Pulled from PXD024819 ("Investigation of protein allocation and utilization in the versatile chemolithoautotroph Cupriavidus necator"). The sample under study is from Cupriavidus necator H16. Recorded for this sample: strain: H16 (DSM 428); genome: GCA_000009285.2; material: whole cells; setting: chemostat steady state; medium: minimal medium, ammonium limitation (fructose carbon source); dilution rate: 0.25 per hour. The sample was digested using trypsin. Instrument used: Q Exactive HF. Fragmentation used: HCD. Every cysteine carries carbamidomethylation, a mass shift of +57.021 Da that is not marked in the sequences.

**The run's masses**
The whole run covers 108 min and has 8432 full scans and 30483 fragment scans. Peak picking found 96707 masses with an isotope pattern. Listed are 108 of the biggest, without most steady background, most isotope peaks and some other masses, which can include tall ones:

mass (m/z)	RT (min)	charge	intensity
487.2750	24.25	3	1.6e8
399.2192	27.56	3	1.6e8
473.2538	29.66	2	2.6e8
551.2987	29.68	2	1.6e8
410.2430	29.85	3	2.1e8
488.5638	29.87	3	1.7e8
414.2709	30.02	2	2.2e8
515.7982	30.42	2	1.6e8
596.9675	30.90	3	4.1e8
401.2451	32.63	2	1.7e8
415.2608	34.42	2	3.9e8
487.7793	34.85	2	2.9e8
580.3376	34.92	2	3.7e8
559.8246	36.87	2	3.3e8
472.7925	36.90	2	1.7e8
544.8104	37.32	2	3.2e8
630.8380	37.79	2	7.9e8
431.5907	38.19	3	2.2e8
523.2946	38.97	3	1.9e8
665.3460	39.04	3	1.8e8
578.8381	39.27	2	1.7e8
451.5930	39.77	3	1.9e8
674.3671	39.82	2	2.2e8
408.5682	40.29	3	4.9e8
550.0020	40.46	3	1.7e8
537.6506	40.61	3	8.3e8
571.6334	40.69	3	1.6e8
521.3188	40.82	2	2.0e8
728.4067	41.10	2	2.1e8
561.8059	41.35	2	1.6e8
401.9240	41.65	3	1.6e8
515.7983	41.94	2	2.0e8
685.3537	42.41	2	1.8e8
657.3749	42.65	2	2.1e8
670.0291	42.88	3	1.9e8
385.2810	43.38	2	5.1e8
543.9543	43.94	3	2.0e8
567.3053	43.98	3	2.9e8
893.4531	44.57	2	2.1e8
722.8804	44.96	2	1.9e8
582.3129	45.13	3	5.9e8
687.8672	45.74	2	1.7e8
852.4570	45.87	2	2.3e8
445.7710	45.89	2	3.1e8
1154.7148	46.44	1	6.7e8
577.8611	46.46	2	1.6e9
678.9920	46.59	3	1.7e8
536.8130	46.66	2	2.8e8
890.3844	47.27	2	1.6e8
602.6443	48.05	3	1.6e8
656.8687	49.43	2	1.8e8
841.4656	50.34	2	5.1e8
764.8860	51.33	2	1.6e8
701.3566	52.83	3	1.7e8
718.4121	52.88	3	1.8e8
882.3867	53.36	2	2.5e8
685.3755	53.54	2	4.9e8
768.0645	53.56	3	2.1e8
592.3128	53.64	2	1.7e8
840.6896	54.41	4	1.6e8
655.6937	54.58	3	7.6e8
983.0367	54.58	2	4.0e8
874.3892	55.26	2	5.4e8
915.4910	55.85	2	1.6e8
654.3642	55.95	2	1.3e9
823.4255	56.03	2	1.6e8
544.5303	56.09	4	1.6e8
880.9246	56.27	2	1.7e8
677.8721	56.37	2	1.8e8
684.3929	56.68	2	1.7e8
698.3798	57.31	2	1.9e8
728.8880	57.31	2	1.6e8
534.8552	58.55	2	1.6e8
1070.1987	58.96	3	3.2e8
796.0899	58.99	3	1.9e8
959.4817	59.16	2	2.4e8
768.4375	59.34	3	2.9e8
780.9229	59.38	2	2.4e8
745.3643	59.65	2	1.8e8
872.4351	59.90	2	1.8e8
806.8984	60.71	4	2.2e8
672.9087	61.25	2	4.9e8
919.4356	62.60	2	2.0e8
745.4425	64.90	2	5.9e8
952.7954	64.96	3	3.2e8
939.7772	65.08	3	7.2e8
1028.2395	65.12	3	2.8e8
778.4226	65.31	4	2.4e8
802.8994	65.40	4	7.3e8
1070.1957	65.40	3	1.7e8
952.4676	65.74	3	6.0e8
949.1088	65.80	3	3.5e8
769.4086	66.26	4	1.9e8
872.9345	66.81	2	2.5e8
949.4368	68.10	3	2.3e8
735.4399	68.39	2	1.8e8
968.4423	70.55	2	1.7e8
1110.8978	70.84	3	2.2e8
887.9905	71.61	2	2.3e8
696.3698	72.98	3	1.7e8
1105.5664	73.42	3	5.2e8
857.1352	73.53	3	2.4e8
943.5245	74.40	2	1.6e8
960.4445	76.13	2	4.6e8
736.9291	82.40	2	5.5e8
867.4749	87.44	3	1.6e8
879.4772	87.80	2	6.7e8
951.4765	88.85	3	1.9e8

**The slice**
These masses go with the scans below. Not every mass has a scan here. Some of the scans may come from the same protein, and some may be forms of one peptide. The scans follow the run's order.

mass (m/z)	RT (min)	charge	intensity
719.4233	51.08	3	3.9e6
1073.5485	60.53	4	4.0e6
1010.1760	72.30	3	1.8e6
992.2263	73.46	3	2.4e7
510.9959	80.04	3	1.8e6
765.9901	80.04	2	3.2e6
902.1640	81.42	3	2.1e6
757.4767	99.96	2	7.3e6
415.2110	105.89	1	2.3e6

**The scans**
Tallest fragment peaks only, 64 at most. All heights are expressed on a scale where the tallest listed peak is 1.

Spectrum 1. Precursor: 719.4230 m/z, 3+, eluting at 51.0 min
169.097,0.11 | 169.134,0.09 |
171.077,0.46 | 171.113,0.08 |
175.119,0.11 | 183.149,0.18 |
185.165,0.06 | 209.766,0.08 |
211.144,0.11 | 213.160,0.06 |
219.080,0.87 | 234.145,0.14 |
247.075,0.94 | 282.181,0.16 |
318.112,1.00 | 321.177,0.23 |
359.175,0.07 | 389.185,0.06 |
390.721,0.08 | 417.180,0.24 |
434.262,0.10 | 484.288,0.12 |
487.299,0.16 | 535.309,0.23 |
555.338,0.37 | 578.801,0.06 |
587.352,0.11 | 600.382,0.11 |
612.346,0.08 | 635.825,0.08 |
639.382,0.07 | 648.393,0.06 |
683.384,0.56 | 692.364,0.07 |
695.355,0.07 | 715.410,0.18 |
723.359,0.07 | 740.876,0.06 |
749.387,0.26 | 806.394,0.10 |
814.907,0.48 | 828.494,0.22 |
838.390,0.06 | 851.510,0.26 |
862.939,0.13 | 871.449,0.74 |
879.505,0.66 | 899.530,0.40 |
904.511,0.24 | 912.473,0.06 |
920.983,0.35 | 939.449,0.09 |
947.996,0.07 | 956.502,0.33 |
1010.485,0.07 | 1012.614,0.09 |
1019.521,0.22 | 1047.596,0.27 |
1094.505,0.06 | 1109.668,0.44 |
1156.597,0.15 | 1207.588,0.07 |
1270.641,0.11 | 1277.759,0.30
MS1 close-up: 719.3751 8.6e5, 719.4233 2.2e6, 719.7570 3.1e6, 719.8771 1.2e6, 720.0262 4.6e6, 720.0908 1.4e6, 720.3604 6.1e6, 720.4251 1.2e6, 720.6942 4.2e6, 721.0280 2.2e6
Likeliest peptide: RVLDGAAPVPAPIAIQVEAIR, probability 65% or RVLDGAAPVPAPLAIQVEAIR, probability 35%
Mass alone cannot separate the I and L versions.
From: Anthranilate phosphoribosyltransferase (trpD2, Q0KER4)
Peak assignments under the best match: 175.119 y_1+; 282.181 int. API; 390.721 b_8++; 484.288 b_4+; 555.338 y_10++; 587.352 y_5+; 612.346 b_6+; 639.382 y_12++; 683.384 b_7+; 715.410 y_6+; 828.494 y_7+; 851.510 a_9+; 879.505 b_9+; 899.530 y_8+; 1012.614 y_9+; 1047.596 b_11+; 1109.668 y_10+; 1277.759 y_12+

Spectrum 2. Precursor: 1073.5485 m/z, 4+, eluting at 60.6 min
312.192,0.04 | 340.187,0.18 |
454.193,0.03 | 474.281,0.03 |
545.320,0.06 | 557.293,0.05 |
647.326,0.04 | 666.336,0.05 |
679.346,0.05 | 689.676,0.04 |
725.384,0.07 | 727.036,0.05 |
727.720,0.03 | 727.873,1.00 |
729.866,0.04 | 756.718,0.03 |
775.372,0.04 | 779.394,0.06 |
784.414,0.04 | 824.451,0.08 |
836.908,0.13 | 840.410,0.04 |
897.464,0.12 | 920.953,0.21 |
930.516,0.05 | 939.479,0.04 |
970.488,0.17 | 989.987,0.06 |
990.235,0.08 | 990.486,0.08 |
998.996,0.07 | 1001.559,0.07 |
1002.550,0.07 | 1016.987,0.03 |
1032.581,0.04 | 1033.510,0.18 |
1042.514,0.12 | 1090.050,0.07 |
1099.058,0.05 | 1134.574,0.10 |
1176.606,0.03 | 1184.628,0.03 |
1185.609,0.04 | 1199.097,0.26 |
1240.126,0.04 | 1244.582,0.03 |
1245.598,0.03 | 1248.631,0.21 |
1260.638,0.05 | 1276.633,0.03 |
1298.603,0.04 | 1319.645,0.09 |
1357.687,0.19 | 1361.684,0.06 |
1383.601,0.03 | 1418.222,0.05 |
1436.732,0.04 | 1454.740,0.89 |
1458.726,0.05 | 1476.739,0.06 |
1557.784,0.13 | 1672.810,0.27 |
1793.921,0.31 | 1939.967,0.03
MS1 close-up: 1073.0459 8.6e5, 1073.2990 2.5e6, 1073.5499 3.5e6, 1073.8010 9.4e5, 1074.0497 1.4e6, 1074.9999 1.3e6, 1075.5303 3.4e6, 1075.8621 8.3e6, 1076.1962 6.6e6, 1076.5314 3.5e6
Likeliest peptide: IDWLHEGHQQTLVDPAVGSLAEVPELPPGSDAGQTVAWIR as its M+2 isotope, probability 99%
From: Anthranilate phosphoribosyltransferase (trpD2, Q0KER4)
Peak assignments: 340.187 int. PEL; 454.193 int. PPGSD; 474.281 y_3+; 545.320 y_4+; 647.326 b_17+++; 666.336 b_18+++; 679.346 y_13++; 727.873 y_14++; 729.866 b_12++; 756.718 b_21+++; 779.394 b_13++; 784.414 y_15++; 836.908 b_14++; 897.464 y_17++; 920.953 b_16++; 930.516 y_8+; 970.488 b_17++; 989.987 b_18-H2O++; 990.486 b_18-NH3++; 998.996 b_18++; 1001.559 y_9+; 1033.510 b_19-H2O++; 1042.514 b_19++; 1090.050 b_20-H2O++; 1099.058 b_20++; 1134.574 b_21++; 1185.609 y_11-H2O+; 1199.097 b_22++; 1240.126 b_23-NH3++; 1244.582 b_10+; 1248.631 b_23++; 1260.638 y_12+; 1357.687 y_13+; 1361.684 b_25++; 1418.222 b_26++; 1436.732 y_14-H2O+; 1454.740 y_14+; 1458.726 b_12+; 1557.784 b_13+; 1672.810 b_14+; 1793.921 y_17+; 1939.967 b_17+

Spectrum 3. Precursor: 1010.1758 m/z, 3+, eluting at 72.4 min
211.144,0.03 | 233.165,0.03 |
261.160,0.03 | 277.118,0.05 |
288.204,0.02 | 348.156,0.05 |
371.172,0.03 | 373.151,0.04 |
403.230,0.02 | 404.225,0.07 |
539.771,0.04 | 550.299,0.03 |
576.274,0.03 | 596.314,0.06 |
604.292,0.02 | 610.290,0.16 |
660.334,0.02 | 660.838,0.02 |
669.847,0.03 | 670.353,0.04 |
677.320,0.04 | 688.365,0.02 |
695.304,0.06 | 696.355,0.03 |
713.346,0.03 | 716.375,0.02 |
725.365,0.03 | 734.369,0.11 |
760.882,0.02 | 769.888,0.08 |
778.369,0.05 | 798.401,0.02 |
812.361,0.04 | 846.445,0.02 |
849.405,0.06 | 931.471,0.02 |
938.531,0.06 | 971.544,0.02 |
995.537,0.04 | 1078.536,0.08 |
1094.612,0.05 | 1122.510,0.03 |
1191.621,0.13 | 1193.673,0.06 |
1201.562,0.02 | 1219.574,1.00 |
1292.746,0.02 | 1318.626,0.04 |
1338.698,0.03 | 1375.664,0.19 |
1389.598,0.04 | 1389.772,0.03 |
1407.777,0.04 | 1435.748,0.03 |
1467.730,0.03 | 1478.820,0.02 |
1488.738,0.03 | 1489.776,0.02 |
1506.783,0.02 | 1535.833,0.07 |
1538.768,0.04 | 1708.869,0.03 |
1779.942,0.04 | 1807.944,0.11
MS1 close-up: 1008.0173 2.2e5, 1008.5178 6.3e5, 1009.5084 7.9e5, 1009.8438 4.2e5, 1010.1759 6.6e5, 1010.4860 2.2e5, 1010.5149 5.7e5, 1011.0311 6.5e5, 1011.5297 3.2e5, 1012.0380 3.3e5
Likeliest peptide: LFN[+0.9840]GRVTSMALFEALGVPLCATTGDASAR as its M+2 isotope, probability 90%
From: Anthranilate phosphoribosyltransferase (trpD2, Q0KER4)
Peak assignments: 211.144 int. PL; 233.165 a_2+; 261.160 b_2+; 277.118 int. FE; 348.156 int. FEA; 371.172 int. PLC; 404.225 y_4+; 539.771 b_10++; 576.274 y_6+; 596.314 b_11++; 610.290 y_12++; 660.838 b_12-H2O++; 669.847 b_12++; 670.353 b_12++ M+1; 677.320 y_7+; 725.365 b_13-H2O++; 734.369 b_13++; 760.882 b_14-H2O++; 769.888 b_14++; 778.369 y_8+; 849.405 y_9+; 1078.536 b_10+; 1191.621 b_11+; 1201.562 y_12-H2O+; 1219.574 y_12+; 1338.698 b_12+; 1375.664 y_14+; 1467.730 b_13+; 1488.738 y_15+; 1538.768 b_14+; 1708.869 b_16+; 1779.942 a_17+; 1807.944 b_17+

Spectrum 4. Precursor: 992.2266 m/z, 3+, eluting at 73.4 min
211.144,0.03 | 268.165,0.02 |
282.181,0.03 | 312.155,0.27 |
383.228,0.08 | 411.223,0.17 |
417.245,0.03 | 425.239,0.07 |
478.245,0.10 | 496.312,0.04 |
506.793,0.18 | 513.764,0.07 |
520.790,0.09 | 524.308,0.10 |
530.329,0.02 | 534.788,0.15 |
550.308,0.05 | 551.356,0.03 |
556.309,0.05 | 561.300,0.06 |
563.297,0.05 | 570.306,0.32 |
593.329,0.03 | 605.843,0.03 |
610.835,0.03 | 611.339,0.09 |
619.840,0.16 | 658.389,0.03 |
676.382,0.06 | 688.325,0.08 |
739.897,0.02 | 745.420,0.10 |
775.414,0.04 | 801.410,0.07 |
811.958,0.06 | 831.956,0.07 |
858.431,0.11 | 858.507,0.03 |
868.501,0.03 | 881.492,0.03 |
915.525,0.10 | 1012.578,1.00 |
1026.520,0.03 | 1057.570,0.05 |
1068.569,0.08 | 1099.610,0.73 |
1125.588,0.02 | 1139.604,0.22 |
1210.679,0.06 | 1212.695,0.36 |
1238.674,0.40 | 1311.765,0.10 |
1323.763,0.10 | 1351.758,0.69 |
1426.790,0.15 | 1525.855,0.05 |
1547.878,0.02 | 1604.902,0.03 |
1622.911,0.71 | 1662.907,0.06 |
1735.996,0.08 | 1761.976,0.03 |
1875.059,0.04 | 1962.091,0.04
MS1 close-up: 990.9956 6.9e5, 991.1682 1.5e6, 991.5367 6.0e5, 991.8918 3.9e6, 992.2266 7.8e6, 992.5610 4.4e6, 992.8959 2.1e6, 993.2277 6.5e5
Likeliest peptide: LRESSDLGPLAVLPVDVLSPGLSQLLER as its M+1 isotope, probability 99%
From: Anthranilate phosphoribosyltransferase (trpD2, Q0KER4)
Peak assignments: 211.144 int. PL; 268.165 int. LGP; 282.181 int. PLA; 312.155 int. PVD; 411.223 int. PVDV; 417.245 y_3+; 425.239 int. LPVD; 478.245 b_9++; 506.793 y_9++; 524.308 int. PVDVL; 530.329 y_4+; 534.788 b_10++; 550.308 y_10++; 561.300 b_11-H2O++; 570.306 b_11++; 610.835 b_12-H2O++; 611.339 int. PVDVLS; 619.840 b_12++; 658.389 y_5+; 676.382 b_13++; 688.325 b_6+; 745.420 y_6+; 801.410 b_7+; 811.958 y_15++; 831.956 b_16++; 858.431 b_8+; 858.507 y_7+; 868.501 y_16++; 881.492 b_17++; 915.525 y_8+; 1012.578 y_9+; 1068.569 b_10+; 1099.610 y_10+; 1139.604 b_11+; 1210.679 a_12+; 1212.695 y_11+; 1238.674 b_12+; 1311.765 y_12+; 1323.763 a_13+; 1351.758 b_13+; 1426.790 y_13+; 1525.855 y_14+; 1547.878 b_15+; 1604.902 y_15-H2O+; 1622.911 y_15+; 1662.907 b_16+; 1735.996 y_16+; 1761.976 b_17+; 1875.059 b_18+; 1962.091 b_19+

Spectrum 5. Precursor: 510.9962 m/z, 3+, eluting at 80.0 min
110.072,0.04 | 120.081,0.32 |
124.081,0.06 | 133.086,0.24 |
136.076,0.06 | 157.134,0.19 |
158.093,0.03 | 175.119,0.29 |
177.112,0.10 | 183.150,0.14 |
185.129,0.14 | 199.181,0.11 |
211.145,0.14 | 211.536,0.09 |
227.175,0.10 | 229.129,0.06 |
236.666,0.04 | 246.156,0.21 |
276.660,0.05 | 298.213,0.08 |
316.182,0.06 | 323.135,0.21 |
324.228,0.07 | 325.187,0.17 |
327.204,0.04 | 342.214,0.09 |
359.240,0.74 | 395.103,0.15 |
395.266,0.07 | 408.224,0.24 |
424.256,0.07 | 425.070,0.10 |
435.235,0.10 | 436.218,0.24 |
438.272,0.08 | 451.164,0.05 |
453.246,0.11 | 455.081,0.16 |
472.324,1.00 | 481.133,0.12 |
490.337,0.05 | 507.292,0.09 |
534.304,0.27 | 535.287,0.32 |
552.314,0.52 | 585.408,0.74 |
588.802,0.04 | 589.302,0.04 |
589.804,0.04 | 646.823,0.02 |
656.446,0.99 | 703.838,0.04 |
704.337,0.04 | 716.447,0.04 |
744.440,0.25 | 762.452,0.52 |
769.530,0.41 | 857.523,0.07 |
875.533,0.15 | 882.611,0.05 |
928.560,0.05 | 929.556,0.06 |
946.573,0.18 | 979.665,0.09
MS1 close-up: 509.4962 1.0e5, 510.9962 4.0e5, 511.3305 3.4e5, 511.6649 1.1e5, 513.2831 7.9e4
Likeliest peptide: QPNLVPLLALLLAR, probability 99%
From: Anthranilate phosphoribosyltransferase (trpD2, Q0KER4)
Peak assignments: 157.134 int. LA-CO; 158.093 y_1-NH3+; 175.119 y_1+; 183.150 int. PL-CO; 185.129 int. LA; 199.181 int. LL-CO; 211.145 int. PL; 227.175 int. LL; 229.129 y_2-NH3+; 236.666 y_4++; 246.156 y_2+; 298.213 int. LLA; 323.135 b_3-NH3+; 324.228 int. PLL; 325.187 int. PNL; 327.204 int. NLV; 342.214 y_3-NH3+; 359.240 y_3+; 395.266 int. PLLA; 424.256 int. PNLV; 435.235 b_4-H2O+; 436.218 b_4-NH3+; 453.246 b_4+; 472.324 y_4+; 490.337 y_9++; 534.304 b_5-H2O+; 535.287 b_5-NH3+; 552.314 b_5+; 585.408 y_5+; 656.446 y_6+; 744.440 b_7-H2O+; 762.452 b_7+; 769.530 y_7+; 857.523 b_8-H2O+; 875.533 b_8+; 882.611 y_8+; 928.560 b_9-H2O+; 946.573 b_9+; 979.665 y_9+

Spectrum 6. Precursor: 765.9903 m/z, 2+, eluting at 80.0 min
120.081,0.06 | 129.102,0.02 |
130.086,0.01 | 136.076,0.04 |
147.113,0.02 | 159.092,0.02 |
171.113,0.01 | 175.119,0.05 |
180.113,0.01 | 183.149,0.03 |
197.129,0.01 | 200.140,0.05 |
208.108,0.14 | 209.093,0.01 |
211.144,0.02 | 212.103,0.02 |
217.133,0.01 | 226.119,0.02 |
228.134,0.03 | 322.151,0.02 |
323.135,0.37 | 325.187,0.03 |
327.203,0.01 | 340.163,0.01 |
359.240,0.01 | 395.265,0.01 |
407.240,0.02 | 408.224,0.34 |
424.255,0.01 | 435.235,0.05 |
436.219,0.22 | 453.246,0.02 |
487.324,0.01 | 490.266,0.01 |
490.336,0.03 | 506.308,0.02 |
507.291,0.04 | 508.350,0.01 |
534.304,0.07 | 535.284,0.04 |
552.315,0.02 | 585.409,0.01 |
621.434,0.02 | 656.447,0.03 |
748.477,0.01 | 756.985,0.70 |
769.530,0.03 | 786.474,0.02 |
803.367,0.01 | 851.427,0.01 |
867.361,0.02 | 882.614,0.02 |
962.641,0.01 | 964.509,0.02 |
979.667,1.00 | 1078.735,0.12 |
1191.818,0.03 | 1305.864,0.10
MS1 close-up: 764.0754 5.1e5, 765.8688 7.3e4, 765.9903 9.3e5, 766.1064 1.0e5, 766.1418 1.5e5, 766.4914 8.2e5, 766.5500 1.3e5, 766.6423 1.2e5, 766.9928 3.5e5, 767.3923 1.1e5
Same neutral mass as scan 5, in a different charge state and at about the same time. Shared peaks include scan 5's y_1+, y_3+, y_5+, y_6+, y_7+, y_8+, y_9+ and y_9++.
Likeliest peptide: QPNLVPLLALLLAR, probability 99%
From: Anthranilate phosphoribosyltransferase (trpD2, Q0KER4)
Peak assignments: 175.119 y_1+; 183.149 int. PL-CO; 197.129 int. VP; 200.140 int. NL-CO; 208.108 b_2-H2O+; 209.093 b_2-NH3+; 211.144 int. PL; 212.103 int. PN; 226.119 b_2+; 228.134 int. NL; 322.151 b_3-H2O+; 323.135 b_3-NH3+; 325.187 int. PNL; 327.203 int. NLV; 340.163 b_3+; 359.240 y_3+; 395.265 int. PLLA; 424.255 int. PNLV; 435.235 b_4-H2O+; 436.219 b_4-NH3+; 453.246 b_4+; 490.336 y_9++; 508.350 int. PLLAL; 534.304 b_5-H2O+; 535.284 b_5-NH3+; 552.315 b_5+; 585.409 y_5+; 621.434 int. PLLALL; 656.447 y_6+; 756.985 prec-H2O++; 769.530 y_7+; 882.614 y_8+; 962.641 y_9-NH3+; 979.667 y_9+; 1078.735 y_10+; 1191.818 y_11+; 1305.864 y_12+

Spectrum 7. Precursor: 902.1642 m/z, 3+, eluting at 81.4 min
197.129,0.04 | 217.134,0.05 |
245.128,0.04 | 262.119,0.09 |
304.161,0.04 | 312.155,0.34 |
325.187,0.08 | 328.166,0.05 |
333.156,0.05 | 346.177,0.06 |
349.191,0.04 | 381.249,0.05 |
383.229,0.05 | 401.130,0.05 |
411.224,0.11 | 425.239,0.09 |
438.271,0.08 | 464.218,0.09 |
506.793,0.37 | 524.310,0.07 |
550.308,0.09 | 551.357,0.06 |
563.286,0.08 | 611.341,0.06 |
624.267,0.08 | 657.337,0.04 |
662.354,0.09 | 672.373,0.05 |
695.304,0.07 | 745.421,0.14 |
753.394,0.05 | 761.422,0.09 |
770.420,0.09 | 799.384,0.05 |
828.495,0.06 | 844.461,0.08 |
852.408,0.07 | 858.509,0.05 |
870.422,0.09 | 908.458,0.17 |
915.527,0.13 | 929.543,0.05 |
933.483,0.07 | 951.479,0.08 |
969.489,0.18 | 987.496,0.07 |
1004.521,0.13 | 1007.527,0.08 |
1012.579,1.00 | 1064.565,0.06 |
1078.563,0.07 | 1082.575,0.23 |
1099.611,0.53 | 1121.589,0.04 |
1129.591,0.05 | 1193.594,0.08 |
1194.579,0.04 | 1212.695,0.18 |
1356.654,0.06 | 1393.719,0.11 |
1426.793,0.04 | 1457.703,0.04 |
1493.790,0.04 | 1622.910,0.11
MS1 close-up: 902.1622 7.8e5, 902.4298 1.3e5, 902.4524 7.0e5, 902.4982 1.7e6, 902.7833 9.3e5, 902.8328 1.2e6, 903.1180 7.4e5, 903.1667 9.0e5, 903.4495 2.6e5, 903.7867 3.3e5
Likeliest peptide: ESSDLGPLAVLPVDVLSPGLSQLLER, probability 99%
From: Anthranilate phosphoribosyltransferase (trpD2, Q0KER4)
Peak assignments: 197.129 int. PV; 304.161 y_2+; 312.155 int. PVD; 381.249 int. LGPL; 401.130 b_4-H2O+; 411.224 int. PVDV; 425.239 int. LPVD; 506.793 y_9++; 524.310 int. PVDVL; 550.308 y_10++; 611.341 int. PVDVLS; 745.421 y_6+; 799.384 b_8+; 852.408 b_9-H2O+; 858.509 y_7+; 870.422 b_9+; 915.527 y_8+; 951.479 b_10-H2O+; 969.489 b_10+; 1012.579 y_9+; 1064.565 b_11-H2O+; 1082.575 b_11+; 1099.611 y_10+; 1212.695 y_11+; 1393.719 b_14+; 1426.793 y_13+; 1622.910 y_15+

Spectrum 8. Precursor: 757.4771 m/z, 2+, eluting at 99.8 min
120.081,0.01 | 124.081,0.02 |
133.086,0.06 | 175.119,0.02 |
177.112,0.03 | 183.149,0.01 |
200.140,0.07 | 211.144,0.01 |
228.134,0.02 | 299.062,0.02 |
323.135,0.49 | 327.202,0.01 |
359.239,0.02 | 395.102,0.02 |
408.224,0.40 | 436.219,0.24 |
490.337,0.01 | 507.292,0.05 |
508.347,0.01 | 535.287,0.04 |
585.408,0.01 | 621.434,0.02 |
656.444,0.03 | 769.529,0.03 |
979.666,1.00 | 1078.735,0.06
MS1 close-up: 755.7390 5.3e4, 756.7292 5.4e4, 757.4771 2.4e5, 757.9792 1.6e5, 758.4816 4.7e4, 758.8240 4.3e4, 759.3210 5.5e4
Compared with scan 6, the neutral mass is about 17.03 Da lighter. Shared peaks include that scan's y_1+, y_3+, y_5+, y_6+, y_7+, y_9+, y_9++ and y_10+. Shifted by that mass: scan 6's b_3+ to 323.135, b_4+ to 436.219, b_5+ to 535.287.
Likeliest peptide: [-17.0265]-QPNLVPLLALLLAR, probability 99%
From: Anthranilate phosphoribosyltransferase (trpD2, Q0KER4)
Peak assignments: 175.119 y_1+; 183.149 int. PL-CO; 200.140 int. NL-CO; 211.144 int. PL; 228.134 int. NL; 323.135 b_3+; 327.202 int. NLV; 359.239 y_3+; 408.224 a_4+; 436.219 b_4+; 490.337 y_9++; 507.292 a_5+; 508.347 int. PLLAL; 535.287 b_5+; 585.408 y_5+; 621.434 int. PLLALL; 656.444 y_6+; 769.529 y_7+; 979.666 y_9+; 1078.735 y_10+

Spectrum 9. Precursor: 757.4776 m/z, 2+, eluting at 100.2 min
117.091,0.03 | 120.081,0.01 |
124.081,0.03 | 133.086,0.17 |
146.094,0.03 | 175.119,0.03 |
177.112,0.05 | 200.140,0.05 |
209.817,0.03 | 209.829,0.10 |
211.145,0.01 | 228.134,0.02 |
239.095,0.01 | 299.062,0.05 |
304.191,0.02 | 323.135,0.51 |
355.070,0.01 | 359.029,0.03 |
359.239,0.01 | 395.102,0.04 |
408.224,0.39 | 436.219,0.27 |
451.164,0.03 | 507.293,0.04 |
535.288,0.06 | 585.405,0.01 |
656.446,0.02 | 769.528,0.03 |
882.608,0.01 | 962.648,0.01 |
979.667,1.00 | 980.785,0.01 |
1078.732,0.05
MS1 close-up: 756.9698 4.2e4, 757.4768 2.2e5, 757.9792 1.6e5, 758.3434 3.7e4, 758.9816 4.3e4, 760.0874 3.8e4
Same precursor as scan 8 and at about the same time. The peaks in common include that scan's b_5+, y_1+, y_3+, y_5+, y_6+, y_7+, y_9+ and y_10+.
Likeliest peptide: [-17.0265]-QPNLVPLLALLLAR, probability 99%
From: Anthranilate phosphoribosyltransferase (trpD2, Q0KER4)
Peak assignments: 175.119 y_1+; 200.140 int. NL-CO; 211.145 int. PL; 228.134 int. NL; 323.135 b_3+; 359.239 y_3+; 408.224 a_4+; 436.219 b_4+; 507.293 a_5+; 535.288 b_5+; 585.405 y_5+; 656.446 y_6+; 769.528 y_7+; 882.608 y_8+; 962.648 y_9-NH3+; 979.667 y_9+; 1078.732 y_10+

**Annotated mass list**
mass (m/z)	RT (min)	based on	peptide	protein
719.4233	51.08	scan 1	RVLDGAAPVPAPIAIQVEAIR (I or L uncertain)	trpD2
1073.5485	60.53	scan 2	IDWLHEGHQQTLVDPAVGSLAEVPELPPGSDAGQTVAWIR as its M+2 isotope	trpD2
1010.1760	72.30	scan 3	LFN[+0.9840]GRVTSMALFEALGVPLCATTGDASAR as its M+2 isotope	trpD2
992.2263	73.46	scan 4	LRESSDLGPLAVLPVDVLSPGLSQLLER as its M+1 isotope	trpD2
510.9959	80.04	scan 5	QPNLVPLLALLLAR	trpD2
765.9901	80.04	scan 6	QPNLVPLLALLLAR	trpD2
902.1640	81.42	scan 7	ESSDLGPLAVLPVDVLSPGLSQLLER	trpD2
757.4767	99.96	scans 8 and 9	[-17.0265]-QPNLVPLLALLLAR	trpD2
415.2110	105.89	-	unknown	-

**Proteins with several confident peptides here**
- Scans 1, 2, 3, 4, 5, 6, 7, 8 and 9: 6 peptides of Anthranilate phosphoribosyltransferase (trpD2, Q0KER4). These scans cover residues 120-133, 145-201 and 275-335 of its 350 residues.